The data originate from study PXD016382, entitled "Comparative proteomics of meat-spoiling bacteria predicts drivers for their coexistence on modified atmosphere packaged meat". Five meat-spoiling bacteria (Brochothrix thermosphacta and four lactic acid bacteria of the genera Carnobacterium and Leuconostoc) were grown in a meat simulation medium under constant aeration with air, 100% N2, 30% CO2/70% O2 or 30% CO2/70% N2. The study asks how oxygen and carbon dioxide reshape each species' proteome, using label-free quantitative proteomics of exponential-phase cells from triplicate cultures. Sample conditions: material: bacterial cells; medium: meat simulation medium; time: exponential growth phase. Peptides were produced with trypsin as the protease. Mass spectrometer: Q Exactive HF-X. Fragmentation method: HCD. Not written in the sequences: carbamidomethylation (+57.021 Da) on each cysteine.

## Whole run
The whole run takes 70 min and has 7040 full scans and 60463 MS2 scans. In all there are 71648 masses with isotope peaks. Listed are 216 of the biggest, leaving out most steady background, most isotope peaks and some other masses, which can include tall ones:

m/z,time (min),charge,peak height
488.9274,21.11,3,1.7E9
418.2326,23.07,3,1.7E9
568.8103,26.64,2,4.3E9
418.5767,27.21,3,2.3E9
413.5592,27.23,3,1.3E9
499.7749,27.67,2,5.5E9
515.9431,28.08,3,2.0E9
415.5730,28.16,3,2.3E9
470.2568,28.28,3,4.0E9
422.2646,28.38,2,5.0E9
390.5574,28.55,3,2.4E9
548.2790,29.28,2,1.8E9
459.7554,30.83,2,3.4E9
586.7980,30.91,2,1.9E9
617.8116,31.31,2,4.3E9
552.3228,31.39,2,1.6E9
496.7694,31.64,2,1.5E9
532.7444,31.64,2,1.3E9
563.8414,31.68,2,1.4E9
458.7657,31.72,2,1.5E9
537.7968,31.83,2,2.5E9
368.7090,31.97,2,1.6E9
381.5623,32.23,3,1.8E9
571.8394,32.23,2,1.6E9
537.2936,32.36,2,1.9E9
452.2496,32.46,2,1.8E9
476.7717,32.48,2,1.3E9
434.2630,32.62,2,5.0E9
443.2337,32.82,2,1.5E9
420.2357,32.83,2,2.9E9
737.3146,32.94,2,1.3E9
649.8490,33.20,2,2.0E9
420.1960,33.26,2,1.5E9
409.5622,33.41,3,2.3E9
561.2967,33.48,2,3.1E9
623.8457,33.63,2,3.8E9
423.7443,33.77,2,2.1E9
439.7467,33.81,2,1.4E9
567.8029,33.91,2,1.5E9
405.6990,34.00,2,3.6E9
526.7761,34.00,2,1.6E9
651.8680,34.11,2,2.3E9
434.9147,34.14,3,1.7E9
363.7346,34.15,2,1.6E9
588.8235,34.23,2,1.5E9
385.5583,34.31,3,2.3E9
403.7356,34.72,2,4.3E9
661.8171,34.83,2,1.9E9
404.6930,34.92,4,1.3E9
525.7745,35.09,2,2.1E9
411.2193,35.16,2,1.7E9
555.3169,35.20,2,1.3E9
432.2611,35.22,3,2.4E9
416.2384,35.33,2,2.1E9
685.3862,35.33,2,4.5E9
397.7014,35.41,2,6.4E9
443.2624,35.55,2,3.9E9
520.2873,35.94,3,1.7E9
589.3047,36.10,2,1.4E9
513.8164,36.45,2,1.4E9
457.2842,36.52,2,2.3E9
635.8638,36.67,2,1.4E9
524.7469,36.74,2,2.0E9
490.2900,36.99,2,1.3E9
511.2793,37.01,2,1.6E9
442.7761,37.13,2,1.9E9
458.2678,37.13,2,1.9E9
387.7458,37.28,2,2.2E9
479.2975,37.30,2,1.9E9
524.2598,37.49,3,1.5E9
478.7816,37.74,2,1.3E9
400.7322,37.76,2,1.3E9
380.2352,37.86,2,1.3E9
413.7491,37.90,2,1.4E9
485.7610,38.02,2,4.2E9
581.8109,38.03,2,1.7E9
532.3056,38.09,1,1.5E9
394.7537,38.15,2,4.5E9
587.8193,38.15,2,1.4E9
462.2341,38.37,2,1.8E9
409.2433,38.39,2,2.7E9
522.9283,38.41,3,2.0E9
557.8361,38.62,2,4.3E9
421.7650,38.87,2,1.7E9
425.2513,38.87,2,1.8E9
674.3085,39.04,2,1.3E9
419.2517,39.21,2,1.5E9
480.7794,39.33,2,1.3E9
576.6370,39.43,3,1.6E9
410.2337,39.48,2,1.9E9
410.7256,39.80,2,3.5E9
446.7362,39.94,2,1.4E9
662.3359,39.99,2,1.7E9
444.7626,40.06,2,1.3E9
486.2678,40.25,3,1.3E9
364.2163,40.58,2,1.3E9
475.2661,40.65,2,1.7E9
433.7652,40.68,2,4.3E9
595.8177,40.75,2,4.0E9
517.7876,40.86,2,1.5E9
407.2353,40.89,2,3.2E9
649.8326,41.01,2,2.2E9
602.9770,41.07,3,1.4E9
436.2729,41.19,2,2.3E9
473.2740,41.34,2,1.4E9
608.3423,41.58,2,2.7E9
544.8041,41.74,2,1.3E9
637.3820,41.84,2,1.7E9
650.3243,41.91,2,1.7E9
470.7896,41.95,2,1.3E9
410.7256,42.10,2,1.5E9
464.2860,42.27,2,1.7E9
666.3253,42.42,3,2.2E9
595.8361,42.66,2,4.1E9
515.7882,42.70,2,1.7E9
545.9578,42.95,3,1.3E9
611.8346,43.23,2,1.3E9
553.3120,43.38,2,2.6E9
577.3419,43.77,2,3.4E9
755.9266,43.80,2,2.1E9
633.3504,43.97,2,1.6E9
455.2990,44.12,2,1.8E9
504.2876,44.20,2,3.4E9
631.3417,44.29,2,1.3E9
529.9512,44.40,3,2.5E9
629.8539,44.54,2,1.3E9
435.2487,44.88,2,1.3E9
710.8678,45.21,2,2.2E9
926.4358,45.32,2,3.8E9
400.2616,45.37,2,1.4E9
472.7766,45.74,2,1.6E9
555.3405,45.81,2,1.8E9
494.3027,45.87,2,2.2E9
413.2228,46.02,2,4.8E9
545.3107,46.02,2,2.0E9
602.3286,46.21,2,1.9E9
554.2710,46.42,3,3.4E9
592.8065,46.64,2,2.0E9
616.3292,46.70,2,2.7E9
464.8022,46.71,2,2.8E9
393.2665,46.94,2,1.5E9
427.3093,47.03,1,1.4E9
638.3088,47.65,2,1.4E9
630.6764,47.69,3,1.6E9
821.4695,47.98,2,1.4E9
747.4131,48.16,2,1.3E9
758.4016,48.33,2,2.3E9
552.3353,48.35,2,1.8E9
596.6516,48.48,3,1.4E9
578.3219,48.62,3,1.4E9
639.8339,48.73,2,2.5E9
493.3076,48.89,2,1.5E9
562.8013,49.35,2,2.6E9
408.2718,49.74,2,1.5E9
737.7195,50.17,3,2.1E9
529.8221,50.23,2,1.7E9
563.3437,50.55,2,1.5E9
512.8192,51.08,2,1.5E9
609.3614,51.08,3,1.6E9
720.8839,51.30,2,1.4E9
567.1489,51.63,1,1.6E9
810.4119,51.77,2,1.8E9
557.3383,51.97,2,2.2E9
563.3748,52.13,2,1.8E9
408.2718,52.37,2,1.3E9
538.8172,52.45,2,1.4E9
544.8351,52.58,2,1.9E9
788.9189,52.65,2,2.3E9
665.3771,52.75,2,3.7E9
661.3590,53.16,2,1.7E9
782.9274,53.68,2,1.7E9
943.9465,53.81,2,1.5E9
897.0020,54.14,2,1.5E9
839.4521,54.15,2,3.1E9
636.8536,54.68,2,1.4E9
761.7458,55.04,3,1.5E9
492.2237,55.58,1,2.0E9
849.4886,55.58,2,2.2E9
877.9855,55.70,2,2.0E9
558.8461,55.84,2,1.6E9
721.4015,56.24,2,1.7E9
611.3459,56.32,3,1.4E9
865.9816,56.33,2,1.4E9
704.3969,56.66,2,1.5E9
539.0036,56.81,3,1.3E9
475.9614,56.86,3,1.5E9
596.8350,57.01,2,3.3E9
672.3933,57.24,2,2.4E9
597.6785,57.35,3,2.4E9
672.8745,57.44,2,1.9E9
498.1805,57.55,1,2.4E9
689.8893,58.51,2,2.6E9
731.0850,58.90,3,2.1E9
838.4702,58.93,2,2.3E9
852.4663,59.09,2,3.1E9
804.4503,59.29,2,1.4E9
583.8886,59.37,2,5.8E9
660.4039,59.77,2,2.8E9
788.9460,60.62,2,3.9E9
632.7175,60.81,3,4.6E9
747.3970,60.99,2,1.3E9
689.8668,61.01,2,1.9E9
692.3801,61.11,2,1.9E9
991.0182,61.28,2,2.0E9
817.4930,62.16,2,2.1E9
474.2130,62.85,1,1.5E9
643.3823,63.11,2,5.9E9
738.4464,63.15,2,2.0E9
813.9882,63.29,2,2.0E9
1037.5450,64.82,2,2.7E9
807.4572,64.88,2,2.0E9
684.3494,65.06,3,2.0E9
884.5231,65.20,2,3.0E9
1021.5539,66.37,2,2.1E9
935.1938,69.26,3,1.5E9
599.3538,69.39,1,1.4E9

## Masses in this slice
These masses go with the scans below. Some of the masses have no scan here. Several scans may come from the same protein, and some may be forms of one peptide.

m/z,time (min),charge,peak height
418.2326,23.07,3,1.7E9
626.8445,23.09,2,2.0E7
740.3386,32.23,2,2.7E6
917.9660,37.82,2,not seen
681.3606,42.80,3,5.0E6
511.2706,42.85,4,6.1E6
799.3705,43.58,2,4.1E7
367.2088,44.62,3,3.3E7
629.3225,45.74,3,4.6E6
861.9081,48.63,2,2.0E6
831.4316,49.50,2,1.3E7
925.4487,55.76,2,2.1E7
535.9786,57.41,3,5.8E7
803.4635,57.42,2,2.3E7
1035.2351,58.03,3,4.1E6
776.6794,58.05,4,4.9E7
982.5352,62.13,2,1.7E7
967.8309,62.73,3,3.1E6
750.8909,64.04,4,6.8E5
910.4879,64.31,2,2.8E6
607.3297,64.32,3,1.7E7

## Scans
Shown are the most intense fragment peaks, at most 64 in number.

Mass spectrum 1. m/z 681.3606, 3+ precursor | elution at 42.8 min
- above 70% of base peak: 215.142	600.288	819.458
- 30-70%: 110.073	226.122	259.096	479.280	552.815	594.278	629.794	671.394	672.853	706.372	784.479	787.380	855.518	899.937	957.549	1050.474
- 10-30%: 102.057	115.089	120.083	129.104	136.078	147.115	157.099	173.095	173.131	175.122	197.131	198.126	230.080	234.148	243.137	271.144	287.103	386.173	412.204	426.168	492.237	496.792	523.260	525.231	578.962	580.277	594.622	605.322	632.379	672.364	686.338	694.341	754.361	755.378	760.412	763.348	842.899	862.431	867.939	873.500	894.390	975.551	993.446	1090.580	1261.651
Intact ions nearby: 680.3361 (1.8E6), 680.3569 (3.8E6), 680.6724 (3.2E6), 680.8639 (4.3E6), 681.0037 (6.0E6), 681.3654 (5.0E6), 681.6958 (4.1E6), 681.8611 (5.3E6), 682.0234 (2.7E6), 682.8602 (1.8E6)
Call: RYENEAMVGHAIASAGIPR
Assignment confidence: probable
Alternatives: -
Source protein: Aldo/keto reductase (ytbE, A0A1D2LK16)
What each peak is:
* 175.122 = y1
* 671.394 = y7
* 784.479 = y8
* 855.518 = y9
* 496.792 = y10++
* 763.348 = b6
* 894.390 = b7
* 1050.474 = b9
* 594.278 = b10++
* 629.794 = b11++
* 686.338 = b12++
* 975.551 = y10-NH3
* 102.057 = E immonium
* 110.073 = H immonium
* 136.078 = Y immonium

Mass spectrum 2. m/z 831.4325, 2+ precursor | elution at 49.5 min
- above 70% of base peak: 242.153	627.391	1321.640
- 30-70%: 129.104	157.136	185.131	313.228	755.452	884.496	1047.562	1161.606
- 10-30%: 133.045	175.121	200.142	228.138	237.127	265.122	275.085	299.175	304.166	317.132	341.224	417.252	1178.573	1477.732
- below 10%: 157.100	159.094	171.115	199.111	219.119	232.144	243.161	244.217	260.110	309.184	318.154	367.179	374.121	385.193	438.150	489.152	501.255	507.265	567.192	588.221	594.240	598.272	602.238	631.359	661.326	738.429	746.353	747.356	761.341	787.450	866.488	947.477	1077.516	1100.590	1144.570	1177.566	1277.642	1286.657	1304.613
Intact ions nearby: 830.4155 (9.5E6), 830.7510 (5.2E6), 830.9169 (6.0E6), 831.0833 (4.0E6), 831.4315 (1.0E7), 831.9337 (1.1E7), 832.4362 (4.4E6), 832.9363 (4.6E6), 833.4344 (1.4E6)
Call: AIGVCNYEQPLLER
Assignment confidence: confident
Alternatives: -
Source protein: Aldo/keto reductase (ytbE, A0A1D2LK16)
What each peak is:
* 175.121 = y1
* 304.166 = y2
* 417.252 = y3
* 627.391 = y5
* 755.452 = y6
* 884.496 = y7
* 1047.562 = y8
* 1161.606 = y9
* 1321.640 = y10
* 661.326 = y10++
* 1477.732 = y12
* 185.131 = b2
* 242.153 = b3
* 341.224 = b4
* 501.255 = b5
* 738.429 = y6-NH3
* 866.488 = y7-H2O
* 1144.570 = y9-NH3
* 1304.613 = y10-NH3
* 598.272 = b6-NH3
* 761.341 = b7-NH3
* 157.136 = a2
* 313.228 = a4
* 129.104 = int(GV-CO)
* 157.100 = int(GV)
* 171.115 = int(IG)
* 260.110 = int(VC)
* 275.085 = int(CN)
* 317.132 = int(GVC)
* 438.150 = int(CNY)
* 567.192 = int(CNYE)
* 133.045 = C(cam) immonium

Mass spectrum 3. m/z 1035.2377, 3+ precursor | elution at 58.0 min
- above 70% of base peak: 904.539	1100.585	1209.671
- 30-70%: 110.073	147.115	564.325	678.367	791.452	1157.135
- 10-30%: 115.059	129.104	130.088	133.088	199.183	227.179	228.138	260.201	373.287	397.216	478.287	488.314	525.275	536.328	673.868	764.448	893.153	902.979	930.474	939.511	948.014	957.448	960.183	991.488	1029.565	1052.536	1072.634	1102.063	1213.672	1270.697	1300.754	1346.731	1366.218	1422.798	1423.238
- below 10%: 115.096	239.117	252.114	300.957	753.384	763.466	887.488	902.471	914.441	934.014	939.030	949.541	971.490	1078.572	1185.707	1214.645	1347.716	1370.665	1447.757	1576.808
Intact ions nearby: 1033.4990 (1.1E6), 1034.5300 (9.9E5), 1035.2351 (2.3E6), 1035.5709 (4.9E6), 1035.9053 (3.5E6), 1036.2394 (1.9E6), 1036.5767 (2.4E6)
Call: LLAEHNIIPAIDQVETHPYFSQVDLIK
Assignment confidence: confident
Alternatives: -
Source protein: Aldo/keto reductase (ytbE, A0A1D2LK16)
What each peak is:
* 147.115 = y1
* 260.201 = y2
* 373.287 = y3
* 488.314 = y4
* 949.541 = y8
* 1209.671 = y10
* 1346.731 = y11
* 673.868 = y11++
* 1576.808 = y13
* 902.471 = y15++
* 1100.585 = y19++
* 1157.135 = y20++
* 1213.672 = y21++
* 1270.697 = y22++
* 227.179 = b2
* 564.325 = b5
* 678.367 = b6
* 791.452 = b7
* 904.539 = b8
* 1072.634 = b10
* 1185.707 = b11
* 1300.754 = b12
* 764.448 = b14++
* 948.014 = b17++
* 1366.218 = b24++
* 129.104 = y1-H2O
* 130.088 = y1-NH3
* 939.511 = b17-NH3++
* 199.183 = a2
* 536.328 = a5
* 1029.565 = precursor-NH3+++
* 228.138 = int(NI)
* 239.117 = int(TH)
* 252.114 = int(HN)
* 397.216 = int(PAID)
* 478.287 = int(HNII)
* 525.275 = int(PAIDQ)
* 110.073 = H immonium
* 902.979 = y15++ 13C

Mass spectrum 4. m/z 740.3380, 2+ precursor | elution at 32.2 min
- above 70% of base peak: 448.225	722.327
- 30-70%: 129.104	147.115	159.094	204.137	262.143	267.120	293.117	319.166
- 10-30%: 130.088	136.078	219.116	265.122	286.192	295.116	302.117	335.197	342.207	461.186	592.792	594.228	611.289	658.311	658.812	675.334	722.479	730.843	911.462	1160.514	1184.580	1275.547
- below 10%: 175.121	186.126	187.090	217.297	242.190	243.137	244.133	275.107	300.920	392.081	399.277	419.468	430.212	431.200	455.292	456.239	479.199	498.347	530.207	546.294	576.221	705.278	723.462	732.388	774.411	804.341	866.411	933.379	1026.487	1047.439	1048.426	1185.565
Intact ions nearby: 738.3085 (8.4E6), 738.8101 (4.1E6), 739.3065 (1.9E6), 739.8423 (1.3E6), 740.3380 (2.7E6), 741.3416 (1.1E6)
Call: no confident match

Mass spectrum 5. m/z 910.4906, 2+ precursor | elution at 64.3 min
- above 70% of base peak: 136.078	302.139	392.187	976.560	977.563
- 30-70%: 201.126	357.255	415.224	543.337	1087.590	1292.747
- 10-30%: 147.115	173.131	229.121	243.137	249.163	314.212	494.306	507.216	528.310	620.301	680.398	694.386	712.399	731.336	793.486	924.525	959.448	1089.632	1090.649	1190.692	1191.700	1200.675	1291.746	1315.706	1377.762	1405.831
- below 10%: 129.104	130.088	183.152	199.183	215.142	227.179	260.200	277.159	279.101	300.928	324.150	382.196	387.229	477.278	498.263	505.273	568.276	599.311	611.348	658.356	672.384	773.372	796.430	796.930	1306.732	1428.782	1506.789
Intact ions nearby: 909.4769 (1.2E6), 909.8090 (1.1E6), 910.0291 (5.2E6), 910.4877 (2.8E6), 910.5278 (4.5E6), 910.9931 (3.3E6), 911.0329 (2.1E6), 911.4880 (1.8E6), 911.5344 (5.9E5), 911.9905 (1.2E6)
Call: LDYLDLYMIHWPIK
Assignment confidence: confident
Alternatives: -
Source protein: Aldo/keto reductase (ytbE, A0A1D2LK16)
What each peak is:
* 147.115 = y1
* 260.200 = y2
* 357.255 = y3
* 543.337 = y4
* 680.398 = y5
* 793.486 = y6
* 924.525 = y7
* 1087.590 = y8
* 1200.675 = y9
* 1315.706 = y10
* 658.356 = y10++
* 1428.782 = y11
* 796.430 = y12++
* 229.121 = b2
* 392.187 = b3
* 505.273 = b4
* 620.301 = b5
* 129.104 = y1-H2O
* 130.088 = y1-NH3
* 201.126 = a2
* 477.278 = a4
* 249.163 = int(YL-CO)
* 277.159 = int(YL)
* 279.101 = int(DY)
* 324.150 = int(HW)
* 382.196 = int(MIH)
* 507.216 = int(DYLD)
* 568.276 = int(MIHW)
* 136.078 = Y immonium
* 796.930 = y12++ 13C
Apparently also in the isolation window: SDVLITTIPSFNLLSAK, 2+, precursor 910.03. Ions: b3 302.139, b4 415.224, b5 528.310, y9 976.560, y11 1190.692, y12 1291.746

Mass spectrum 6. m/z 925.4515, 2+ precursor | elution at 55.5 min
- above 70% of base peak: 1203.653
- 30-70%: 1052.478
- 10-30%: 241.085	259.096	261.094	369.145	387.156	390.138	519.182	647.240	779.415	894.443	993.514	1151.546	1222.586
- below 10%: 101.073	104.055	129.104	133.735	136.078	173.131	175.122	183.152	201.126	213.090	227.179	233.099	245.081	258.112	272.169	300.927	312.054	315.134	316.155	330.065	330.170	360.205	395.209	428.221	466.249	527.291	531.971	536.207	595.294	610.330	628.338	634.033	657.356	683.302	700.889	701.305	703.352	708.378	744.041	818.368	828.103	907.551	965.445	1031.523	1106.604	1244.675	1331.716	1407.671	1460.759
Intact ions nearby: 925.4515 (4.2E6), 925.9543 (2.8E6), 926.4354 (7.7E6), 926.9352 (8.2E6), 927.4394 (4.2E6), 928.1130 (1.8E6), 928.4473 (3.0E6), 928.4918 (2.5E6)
Call: MEEEQPIVDALEAGYR
Assignment confidence: confident
Alternatives: -
Source protein: Aldo/keto reductase (ytbE, A0A1D2LK16)
What each peak is:
* 175.122 = y1
* 395.209 = y3
* 466.249 = y4
* 595.294 = y5
* 708.378 = y6
* 779.415 = y7
* 894.443 = y8
* 993.514 = y9
* 1106.604 = y10
* 1203.653 = y11
* 1331.716 = y12
* 1460.759 = y13
* 261.094 = b2
* 390.138 = b3
* 519.182 = b4
* 647.240 = b5
* 657.356 = y12-H2O++
* 233.099 = a2
* 241.085 = int(EE-H2O)
* 258.112 = int(EQ)
* 259.096 = int(EE)
* 369.145 = int(EEQ-H2O)
* 387.156 = int(EEQ)
* 101.073 = Q immonium
* 104.055 = M immonium
* 136.078 = Y immonium
Apparently also in the isolation window: SLDEGQAVSFDVEDGQR, 2+, precursor 926.44. Ions: b2 201.126, b3 316.155, y3 360.205, y6 703.352, y8 965.445, y9 1052.478, y10 1151.546, y11 1222.586, y13 1407.671

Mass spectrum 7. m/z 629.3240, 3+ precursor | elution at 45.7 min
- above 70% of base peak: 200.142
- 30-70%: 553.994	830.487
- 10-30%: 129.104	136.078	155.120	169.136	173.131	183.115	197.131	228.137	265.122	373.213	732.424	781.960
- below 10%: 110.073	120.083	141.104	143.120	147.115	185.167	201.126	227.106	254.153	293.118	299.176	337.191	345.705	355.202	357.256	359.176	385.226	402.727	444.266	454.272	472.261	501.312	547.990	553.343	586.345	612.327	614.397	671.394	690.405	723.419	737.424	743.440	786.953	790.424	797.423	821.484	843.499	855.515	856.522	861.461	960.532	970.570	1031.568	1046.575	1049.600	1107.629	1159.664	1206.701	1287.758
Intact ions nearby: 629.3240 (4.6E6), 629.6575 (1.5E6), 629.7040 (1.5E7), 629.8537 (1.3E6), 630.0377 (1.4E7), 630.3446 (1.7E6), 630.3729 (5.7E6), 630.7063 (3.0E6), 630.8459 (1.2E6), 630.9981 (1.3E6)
Call: YENEAMVGHAIASAGIPR
Assignment confidence: possible
Alternatives: -
Source protein: Aldo/keto reductase (ytbE, A0A1D2LK16), if the peptide is right
What each peak is:
* 671.394 = y7
* 855.515 = y9
* 1049.600 = y11
* 797.423 = y16++
* 293.118 = b2
* 265.122 = a2
* 110.073 = H immonium
* 136.078 = Y immonium
Apparently also in the isolation window: NIPVGTVVHNIELKPEK, 3+, precursor 629.70. Ions: y1 147.115, b2 228.137, y3 373.213, y4 501.312, y5 614.397, y6 743.440, y7 856.522, y8 970.570, y9 1107.629, y10 1206.701

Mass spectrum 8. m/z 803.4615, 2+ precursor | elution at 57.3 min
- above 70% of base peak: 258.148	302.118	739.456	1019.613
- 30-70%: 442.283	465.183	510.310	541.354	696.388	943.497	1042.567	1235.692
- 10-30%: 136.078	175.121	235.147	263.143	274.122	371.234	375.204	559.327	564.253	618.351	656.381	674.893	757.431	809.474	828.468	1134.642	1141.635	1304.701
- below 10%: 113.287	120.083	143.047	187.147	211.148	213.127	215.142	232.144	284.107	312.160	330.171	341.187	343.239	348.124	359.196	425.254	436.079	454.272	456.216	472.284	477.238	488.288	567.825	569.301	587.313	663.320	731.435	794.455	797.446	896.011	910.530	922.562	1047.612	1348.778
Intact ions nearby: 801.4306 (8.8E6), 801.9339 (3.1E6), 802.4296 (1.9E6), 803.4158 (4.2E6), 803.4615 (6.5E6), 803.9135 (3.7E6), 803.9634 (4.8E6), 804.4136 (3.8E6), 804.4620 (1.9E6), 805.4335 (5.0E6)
Call: SGLLTDPLLHAIAER
Assignment confidence: confident
Alternatives: -
Source protein: Aldo/keto reductase (ytbE, A0A1D2LK16)
What each peak is:
* 175.121 = y1
* 375.204 = y3
* 488.288 = y4
* 559.327 = y5
* 696.388 = y6
* 809.474 = y7
* 922.562 = y8
* 1019.613 = y9
* 510.310 = y9++
* 1134.642 = y10
* 567.825 = y10++
* 1235.692 = y11
* 618.351 = y11++
* 1348.778 = y12
* 674.893 = y12++
* 731.435 = y13++
* 258.148 = b3
* 371.234 = b4
* 472.284 = b5
* 587.313 = b6
* 797.446 = b8
* 910.530 = b9
* 454.272 = b5-H2O
* 569.301 = b6-H2O
* 343.239 = a4
* 794.455 = precursor-H2O++
* 187.147 = int(LT-CO)
* 211.148 = int(PL)
* 215.142 = int(LT)
* 312.160 = int(LTD-H2O)
* 330.171 = int(LTD)
Apparently also in the isolation window: DWYVVDATDVPLGR, 2+, precursor 803.41. Ions: y2 232.144, b2 302.118, y4 442.283, b3 465.183, y5 541.354, b4 564.253, y6 656.381, b5 663.320, y7 757.431, y8 828.468, y9 943.497, y10 1042.567, y11 1141.635, y12 1304.701

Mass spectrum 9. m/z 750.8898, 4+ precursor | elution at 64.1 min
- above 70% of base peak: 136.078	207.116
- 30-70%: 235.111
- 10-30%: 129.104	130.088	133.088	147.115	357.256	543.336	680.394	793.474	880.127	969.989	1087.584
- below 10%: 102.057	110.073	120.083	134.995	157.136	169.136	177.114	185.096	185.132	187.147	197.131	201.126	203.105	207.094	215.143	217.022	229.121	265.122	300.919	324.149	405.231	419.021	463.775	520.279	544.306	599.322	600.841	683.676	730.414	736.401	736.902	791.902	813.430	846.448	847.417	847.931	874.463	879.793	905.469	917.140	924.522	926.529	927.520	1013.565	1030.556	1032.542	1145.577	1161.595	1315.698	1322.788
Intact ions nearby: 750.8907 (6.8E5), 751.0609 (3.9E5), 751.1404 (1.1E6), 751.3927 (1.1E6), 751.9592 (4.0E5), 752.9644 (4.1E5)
Compared with scan 5, this peptide measures about 1180.56 Da heavier. The peaks in common include that scan's y1, y3, y4, y5, y6, y7, y8 and y10.
Call: AYETTLNEMKLDYLDLYMIHWPIK
Assignment confidence: confident
Alternatives: -
Source protein: Aldo/keto reductase (ytbE, A0A1D2LK16)
What each peak is:
* 147.115 = y1
* 357.256 = y3
* 543.336 = y4
* 680.394 = y5
* 793.474 = y6
* 924.522 = y7
* 1087.584 = y8
* 544.306 = y8++
* 600.841 = y9++
* 1315.698 = y10
* 1161.595 = y18++
* 879.793 = y21+++
* 235.111 = b2
* 129.104 = y1-H2O
* 130.088 = y1-NH3
* 207.116 = a2
* 187.147 = int(TL-CO)
* 197.131 = int(TL-H2O)
* 201.126 = int(LD-CO)
* 203.105 = int(TT)
* 215.143 = int(TL)
* 229.121 = int(LD)
* 324.149 = int(HW)
* 520.279 = int(KLDY)
* 102.057 = E immonium
* 110.073 = H immonium
* 136.078 = Y immonium
* 880.127 = y21+++ 13C

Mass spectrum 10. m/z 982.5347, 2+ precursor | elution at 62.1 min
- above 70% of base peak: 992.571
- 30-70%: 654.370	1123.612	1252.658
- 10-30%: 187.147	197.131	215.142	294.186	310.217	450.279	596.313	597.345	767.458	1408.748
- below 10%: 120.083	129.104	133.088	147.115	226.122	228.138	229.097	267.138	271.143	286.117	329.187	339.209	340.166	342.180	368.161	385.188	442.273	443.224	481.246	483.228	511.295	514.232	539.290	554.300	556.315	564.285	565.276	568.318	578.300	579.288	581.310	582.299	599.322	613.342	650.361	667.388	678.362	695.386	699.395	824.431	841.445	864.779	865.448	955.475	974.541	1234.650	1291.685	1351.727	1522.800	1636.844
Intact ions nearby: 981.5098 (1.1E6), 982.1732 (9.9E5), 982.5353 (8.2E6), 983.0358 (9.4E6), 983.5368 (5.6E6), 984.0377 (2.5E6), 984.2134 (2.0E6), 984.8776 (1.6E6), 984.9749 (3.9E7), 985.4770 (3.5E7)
Call: ITLNNGVEMPQIGFGVFK
Assignment confidence: confident
Alternatives: -
Source protein: Aldo/keto reductase (ytbE, A0A1D2LK16)
What each peak is:
* 147.115 = y1
* 294.186 = y2
* 450.279 = y4
* 597.345 = y5
* 654.370 = y6
* 767.458 = y7
* 992.571 = y9
* 1123.612 = y10
* 1252.658 = y11
* 1351.727 = y12
* 1408.748 = y13
* 1522.800 = y14
* 1636.844 = y15
* 215.142 = b2
* 442.273 = b4
* 556.315 = b5
* 613.342 = b6
* 129.104 = y1-H2O
* 1234.650 = y11-H2O
* 197.131 = b2-H2O
* 310.217 = b3-H2O
* 539.290 = b5-NH3
* 596.313 = b6-NH3
* 695.386 = b7-NH3
* 824.431 = b8-NH3
* 955.475 = b9-NH3
* 187.147 = a2
* 226.122 = int(PQ)
* 228.138 = int(LN)
* 229.097 = int(NN)
* 271.143 = int(NGV)
* 286.117 = int(NNG)
* 329.187 = int(TLN)
* 339.209 = int(PQI)
* 342.180 = int(LNN)
* 385.188 = int(NNGV)
* 120.083 = F immonium

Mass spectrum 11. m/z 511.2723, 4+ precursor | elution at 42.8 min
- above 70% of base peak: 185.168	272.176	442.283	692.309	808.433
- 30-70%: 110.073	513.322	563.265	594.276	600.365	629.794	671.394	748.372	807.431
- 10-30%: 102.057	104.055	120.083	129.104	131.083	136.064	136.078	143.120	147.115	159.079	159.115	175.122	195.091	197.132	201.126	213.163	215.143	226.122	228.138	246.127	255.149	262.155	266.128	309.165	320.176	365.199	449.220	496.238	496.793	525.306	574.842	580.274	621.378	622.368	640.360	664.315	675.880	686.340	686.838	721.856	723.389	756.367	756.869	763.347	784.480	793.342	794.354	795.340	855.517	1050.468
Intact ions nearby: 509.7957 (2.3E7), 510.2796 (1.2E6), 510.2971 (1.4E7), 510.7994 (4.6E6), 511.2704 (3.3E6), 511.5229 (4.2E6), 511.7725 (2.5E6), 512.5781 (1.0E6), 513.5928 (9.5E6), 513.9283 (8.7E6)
The same neutral mass as scan 1, in a different charge state and at about the same time. Shared peaks include that scan's b10++, b11++, b12++, y1, y7, y8, y9 and y10++.
Call: RYENEAMVGHAIASAGIPR
Assignment confidence: probable
Alternatives: -
Source protein: Aldo/keto reductase (ytbE, A0A1D2LK16)
What each peak is:
* 175.122 = y1
* 272.176 = y2
* 442.283 = y4
* 513.322 = y5
* 671.394 = y7
* 784.480 = y8
* 855.517 = y9
* 496.793 = y10++
* 525.306 = y11++
* 574.842 = y12++
* 640.360 = y13++
* 675.880 = y14++
* 320.176 = b2
* 449.220 = b3
* 563.265 = b4
* 692.309 = b5
* 763.347 = b6
* 594.276 = b10++
* 629.794 = b11++
* 686.340 = b12++
* 721.856 = b13++
* 255.149 = y2-NH3
* 756.367 = b14-H2O++
* 664.315 = a5
* 131.083 = int(AS-CO)
* 159.079 = int(AS)
* 195.091 = int(GH)
* 266.128 = int(GHA)
* 365.199 = int(VGHA)
* 102.057 = E immonium
* 104.055 = M immonium
* 110.073 = H immonium
* 136.078 = Y immonium
* 686.838 = b12++ 13C
* 756.869 = b14-H2O++ 13C

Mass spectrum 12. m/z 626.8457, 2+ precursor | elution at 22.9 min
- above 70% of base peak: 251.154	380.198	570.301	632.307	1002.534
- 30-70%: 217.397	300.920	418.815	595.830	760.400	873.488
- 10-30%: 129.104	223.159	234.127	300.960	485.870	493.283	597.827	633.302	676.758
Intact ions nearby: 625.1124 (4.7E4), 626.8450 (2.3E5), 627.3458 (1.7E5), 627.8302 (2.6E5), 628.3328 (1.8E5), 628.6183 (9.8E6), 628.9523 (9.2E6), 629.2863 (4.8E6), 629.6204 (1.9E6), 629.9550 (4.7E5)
Call: LHELKPSEGSR
Assignment confidence: probable
Alternatives: -
Source protein: Large ribosomal subunit protein uL15 (rplO, A0A1D2LJQ8)
What each peak is:
* 632.307 = y6
* 760.400 = y7
* 873.488 = y8
* 1002.534 = y9
* 570.301 = y10++
* 251.154 = b2
* 380.198 = b3
* 493.283 = b4
* 223.159 = a2

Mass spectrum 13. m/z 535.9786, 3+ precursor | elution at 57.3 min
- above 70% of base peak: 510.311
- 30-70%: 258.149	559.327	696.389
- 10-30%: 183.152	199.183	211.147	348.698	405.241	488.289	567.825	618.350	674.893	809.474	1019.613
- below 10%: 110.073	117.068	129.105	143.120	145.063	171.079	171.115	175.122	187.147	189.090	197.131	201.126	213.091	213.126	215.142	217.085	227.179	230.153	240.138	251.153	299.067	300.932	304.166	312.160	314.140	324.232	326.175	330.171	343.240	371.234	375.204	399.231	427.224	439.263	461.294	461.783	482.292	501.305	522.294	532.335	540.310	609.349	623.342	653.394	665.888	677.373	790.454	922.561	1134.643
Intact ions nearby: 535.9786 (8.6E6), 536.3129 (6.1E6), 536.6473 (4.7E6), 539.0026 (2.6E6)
Same neutral mass as scan 8, in a different charge state and at about the same time. Recurring here: scan 8's y7, y8, y9, y9++, y10, y10++, y11++ and y12++.
Call: SGLLTDPLLHAIAER
Assignment confidence: confident
Alternatives: -
Source protein: Aldo/keto reductase (ytbE, A0A1D2LK16)
What each peak is:
* 175.122 = y1
* 304.166 = y2
* 375.204 = y3
* 488.289 = y4
* 559.327 = y5
* 696.389 = y6
* 348.698 = y6++
* 809.474 = y7
* 405.241 = y7++
* 922.561 = y8
* 461.783 = y8++
* 1019.613 = y9
* 510.311 = y9++
* 1134.643 = y10
* 567.825 = y10++
* 618.350 = y11++
* 674.893 = y12++
* 145.063 = b2
* 258.149 = b3
* 371.234 = b4
* 501.305 = y9-H2O++
* 609.349 = y11-H2O++
* 665.888 = y12-H2O++
* 240.138 = b3-H2O
* 117.068 = a2
* 230.153 = a3
* 343.240 = a4
* 143.120 = int(GL-CO)
* 171.115 = int(GL)
* 183.152 = int(PL-CO)
* 187.147 = int(LT-CO)
* 189.090 = int(TD-CO)
* 197.131 = int(LT-H2O)
* 199.183 = int(LL-CO)
* 211.147 = int(PL)
* 213.091 = int(DP)
* 215.142 = int(LT)
* 217.085 = int(TD)
* 227.179 = int(LL)
* 251.153 = int(LH)
* 312.160 = int(LTD-H2O)
* 314.140 = int(TDP)
* 324.232 = int(PLL)
* 326.175 = int(DPL)
* 330.171 = int(LTD)
* 427.224 = int(LTDP)
* 439.263 = int(DPLL)
* 461.294 = int(PLLH)
* 532.335 = int(PLLHA)
* 110.073 = H immonium

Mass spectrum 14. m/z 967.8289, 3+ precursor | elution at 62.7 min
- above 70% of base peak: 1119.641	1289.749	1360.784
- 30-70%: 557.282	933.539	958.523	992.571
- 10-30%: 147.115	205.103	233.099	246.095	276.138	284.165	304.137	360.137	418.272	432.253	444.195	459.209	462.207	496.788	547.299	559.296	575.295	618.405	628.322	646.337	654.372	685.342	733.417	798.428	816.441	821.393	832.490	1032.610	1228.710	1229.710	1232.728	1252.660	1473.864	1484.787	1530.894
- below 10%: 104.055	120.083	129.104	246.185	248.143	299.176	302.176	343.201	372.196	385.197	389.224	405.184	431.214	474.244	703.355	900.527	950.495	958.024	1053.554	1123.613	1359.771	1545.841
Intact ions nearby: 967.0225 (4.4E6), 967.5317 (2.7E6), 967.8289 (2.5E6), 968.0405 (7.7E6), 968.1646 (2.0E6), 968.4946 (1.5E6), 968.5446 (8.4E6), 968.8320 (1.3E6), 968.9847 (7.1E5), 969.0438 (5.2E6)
Call: MNNVFSDKITLNN(+0.98)GVEMPQIGFGVFK as its M+1 isotope
Assignment confidence: likely
Alternatives: MNNVFSDKITLN(+0.98)NGVEMPQIGFGVFK as its M+1 isotope, unlikely
Source protein: Aldo/keto reductase (ytbE, A0A1D2LK16)
What each peak is for the leading candidate:
* 147.115 = y1
* 299.176 = y5++
* 654.372 = y6
* 992.571 = y9
* 496.788 = y9++
* 1123.613 = y10
* 1252.660 = y11
* 246.095 = b2
* 360.137 = b3
* 459.209 = b4
* 129.104 = y1-H2O
* 431.214 = a4
* 104.055 = M immonium
* 120.083 = F immonium

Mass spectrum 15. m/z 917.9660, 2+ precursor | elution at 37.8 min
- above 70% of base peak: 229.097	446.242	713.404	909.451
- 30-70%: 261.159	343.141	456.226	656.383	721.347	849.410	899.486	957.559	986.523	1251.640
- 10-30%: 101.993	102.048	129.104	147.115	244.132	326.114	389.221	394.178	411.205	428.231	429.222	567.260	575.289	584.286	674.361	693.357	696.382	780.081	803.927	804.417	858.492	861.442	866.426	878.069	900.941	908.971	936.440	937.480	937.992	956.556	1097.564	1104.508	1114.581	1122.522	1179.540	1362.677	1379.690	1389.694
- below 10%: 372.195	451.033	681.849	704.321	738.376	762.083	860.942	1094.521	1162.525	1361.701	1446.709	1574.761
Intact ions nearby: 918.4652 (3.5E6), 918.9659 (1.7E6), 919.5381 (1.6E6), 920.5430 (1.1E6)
Call: NNNIQHQSWGPLGQNK
Assignment confidence: confident
Alternatives: -
Source protein: Aldo/keto reductase (ytbE, A0A1D2LK16)
What each peak is:
* 147.115 = y1
* 261.159 = y2
* 389.221 = y3
* 446.242 = y4
* 656.383 = y6
* 713.404 = y7
* 899.486 = y8
* 986.523 = y9
* 1114.581 = y10
* 1251.640 = y11
* 1379.690 = y12
* 803.927 = y14++
* 860.942 = y15++
* 229.097 = b2
* 343.141 = b3
* 456.226 = b4
* 584.286 = b5
* 721.347 = b6
* 849.410 = b7
* 936.440 = b8
* 1122.522 = b9
* 1179.540 = b10
* 1389.694 = b12
* 1446.709 = b13
* 1574.761 = b14
* 129.104 = y1-H2O
* 244.132 = y2-NH3
* 372.195 = y3-NH3
* 428.231 = y4-H2O
* 696.382 = y7-NH3
* 1361.701 = y12-H2O
* 1362.677 = y12-NH3
* 326.114 = b3-NH3
* 567.260 = b5-NH3
* 704.321 = b6-NH3
* 1104.508 = b9-H2O
* 1162.525 = b10-NH3
* 693.357 = a6
* 1094.521 = a9
* 909.451 = precursor-NH3++
* 861.442 = y15++ 13C

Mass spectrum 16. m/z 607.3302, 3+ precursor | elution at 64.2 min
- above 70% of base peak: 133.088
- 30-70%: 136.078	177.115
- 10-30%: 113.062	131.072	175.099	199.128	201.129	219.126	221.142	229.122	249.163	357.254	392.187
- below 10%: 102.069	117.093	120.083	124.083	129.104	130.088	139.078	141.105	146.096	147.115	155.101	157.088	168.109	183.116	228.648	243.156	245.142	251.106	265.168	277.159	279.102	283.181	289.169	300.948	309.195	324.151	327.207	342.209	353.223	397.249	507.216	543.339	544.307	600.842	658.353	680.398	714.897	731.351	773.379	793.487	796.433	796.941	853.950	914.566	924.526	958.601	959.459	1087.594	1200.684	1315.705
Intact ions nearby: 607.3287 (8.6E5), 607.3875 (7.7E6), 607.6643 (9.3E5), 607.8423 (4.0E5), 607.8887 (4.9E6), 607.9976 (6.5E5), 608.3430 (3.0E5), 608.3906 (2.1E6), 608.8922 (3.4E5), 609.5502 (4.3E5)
Same neutral mass as scan 5, in a different charge state and at about the same time. Recurring here: scan 5's y5, y6, y7, y8, y9, y10, y10++ and y12++.
Call: LDYLDLYMIHWPIK
Assignment confidence: confident
Alternatives: -
Source protein: Aldo/keto reductase (ytbE, A0A1D2LK16)
What each peak is:
* 147.115 = y1
* 357.254 = y3
* 543.339 = y4
* 680.398 = y5
* 793.487 = y6
* 397.249 = y6++
* 924.526 = y7
* 1087.594 = y8
* 1200.684 = y9
* 600.842 = y9++
* 1315.705 = y10
* 658.353 = y10++
* 714.897 = y11++
* 796.433 = y12++
* 853.950 = y13++
* 229.122 = b2
* 392.187 = b3
* 129.104 = y1-H2O
* 130.088 = y1-NH3
* 201.129 = a2
* 342.209 = int(LDL)
* 507.216 = int(DYLD)
* 136.078 = Y immonium
* 796.941 = y12++ 13C

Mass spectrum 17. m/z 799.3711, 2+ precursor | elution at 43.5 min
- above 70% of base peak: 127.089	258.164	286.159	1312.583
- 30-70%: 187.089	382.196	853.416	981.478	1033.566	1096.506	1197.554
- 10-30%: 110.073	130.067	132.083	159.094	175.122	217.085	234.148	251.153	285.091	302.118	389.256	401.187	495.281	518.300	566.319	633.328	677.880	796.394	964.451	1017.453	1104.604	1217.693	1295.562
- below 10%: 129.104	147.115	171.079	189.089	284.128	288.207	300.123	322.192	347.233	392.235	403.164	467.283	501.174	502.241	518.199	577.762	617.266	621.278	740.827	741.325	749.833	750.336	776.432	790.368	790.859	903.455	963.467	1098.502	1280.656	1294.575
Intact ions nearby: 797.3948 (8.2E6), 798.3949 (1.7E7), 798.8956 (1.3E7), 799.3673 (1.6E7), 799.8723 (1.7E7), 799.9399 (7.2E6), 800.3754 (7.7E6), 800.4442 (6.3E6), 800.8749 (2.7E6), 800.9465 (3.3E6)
Call: VWDTDQGYDETLR
Assignment confidence: confident
Alternatives: -
Source protein: Aldo/keto reductase (ytbE, A0A1D2LK16)
What each peak is:
* 175.122 = y1
* 288.207 = y2
* 389.256 = y3
* 518.300 = y4
* 633.328 = y5
* 796.394 = y6
* 853.416 = y7
* 981.478 = y8
* 1096.506 = y9
* 1197.554 = y10
* 1312.583 = y11
* 749.833 = y12++
* 286.159 = b2
* 401.187 = b3
* 502.241 = b4
* 617.266 = b5
* 963.467 = y8-H2O
* 964.451 = y8-NH3
* 1294.575 = y11-H2O
* 1295.562 = y11-NH3
* 740.827 = y12-H2O++
* 741.325 = y12-NH3++
* 258.164 = a2
* 790.368 = precursor-H2O++
* 790.859 = precursor-NH3++
* 189.089 = int(DT-CO)
* 217.085 = int(DT)
* 302.118 = int(WD)
* 403.164 = int(WDT)
* 518.199 = int(WDTD)
* 159.094 = W immonium
* 750.336 = y12++ 13C

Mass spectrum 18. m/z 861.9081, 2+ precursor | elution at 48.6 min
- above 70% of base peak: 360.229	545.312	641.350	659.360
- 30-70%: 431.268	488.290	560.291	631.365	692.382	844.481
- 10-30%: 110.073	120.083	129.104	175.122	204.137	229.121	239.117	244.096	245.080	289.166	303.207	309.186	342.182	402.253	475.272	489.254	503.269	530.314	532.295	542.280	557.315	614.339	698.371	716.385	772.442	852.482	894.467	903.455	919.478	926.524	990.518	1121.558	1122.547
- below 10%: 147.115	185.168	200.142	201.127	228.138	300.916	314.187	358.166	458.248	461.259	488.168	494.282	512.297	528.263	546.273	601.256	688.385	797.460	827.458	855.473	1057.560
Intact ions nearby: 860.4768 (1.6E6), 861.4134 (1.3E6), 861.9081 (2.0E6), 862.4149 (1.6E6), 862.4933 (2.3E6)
Call: LDENEMAM(+15.99)IEQLNR as its M+1 isotope
Assignment confidence: confident
Alternatives: -
Source protein: Aldo/keto reductase (ytbE, A0A1D2LK16)
What each peak is:
* 175.122 = y1
* 289.166 = y2
* 402.253 = y3
* 530.314 = y4
* 659.360 = y5
* 772.442 = y6
* 919.478 = y7
* 990.518 = y8
* 1121.558 = y9
* 229.121 = b2
* 358.166 = b3
* 601.256 = b5
* 641.350 = y5-H2O
* 926.524 = y8-CH4SO
* 1057.560 = y9-CH4SO
* 201.127 = a2

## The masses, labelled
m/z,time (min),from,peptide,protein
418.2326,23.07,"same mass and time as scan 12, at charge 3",LHELKPSEGSR,rplO
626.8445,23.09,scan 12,LHELKPSEGSR,rplO
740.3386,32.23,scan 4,unknown,-
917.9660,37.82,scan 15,NNNIQHQSWGPLGQNK,ytbE
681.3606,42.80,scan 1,RYENEAMVGHAIASAGIPR,ytbE
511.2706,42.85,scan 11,RYENEAMVGHAIASAGIPR,ytbE
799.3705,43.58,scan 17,VWDTDQGYDETLR,ytbE
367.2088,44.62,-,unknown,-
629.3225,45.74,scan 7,YENEAMVGHAIASAGIPR (uncertain),"ytbE, if the peptide is right"
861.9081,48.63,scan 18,LDENEMAM(+15.99)IEQLNR as its M+1 isotope,ytbE
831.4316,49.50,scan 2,AIGVCNYEQPLLER,ytbE
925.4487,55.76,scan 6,MEEEQPIVDALEAGYR,ytbE
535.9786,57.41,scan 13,SGLLTDPLLHAIAER,ytbE
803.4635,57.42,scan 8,SGLLTDPLLHAIAER,ytbE
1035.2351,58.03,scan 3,LLAEHNIIPAIDQVETHPYFSQVDLIK,ytbE
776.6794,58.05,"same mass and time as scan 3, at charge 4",LLAEHNIIPAIDQVETHPYFSQVDLIK,ytbE
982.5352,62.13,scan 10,ITLNNGVEMPQIGFGVFK,ytbE
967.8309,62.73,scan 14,MNNVFSDKITLNN(+0.98)GVEMPQIGFGVFK as its M+1 isotope (uncertain),ytbE
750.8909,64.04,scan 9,AYETTLNEMKLDYLDLYMIHWPIK,ytbE
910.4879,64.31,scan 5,LDYLDLYMIHWPIK,ytbE
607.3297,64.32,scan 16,LDYLDLYMIHWPIK,ytbE

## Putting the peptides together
- Scans 1, 2, 3, 5, 6, 8, 9, 10, 11, 13, 14, 15, 16, 17 and 18: 12 peptides of Aldo/keto reductase (ytbE, A0A1D2LK16). These scans cover residues 1-42, 49-67, 76-112, 133-173, 177-207 and 248-261 of its 275 residues. Scan 7 may belong here too.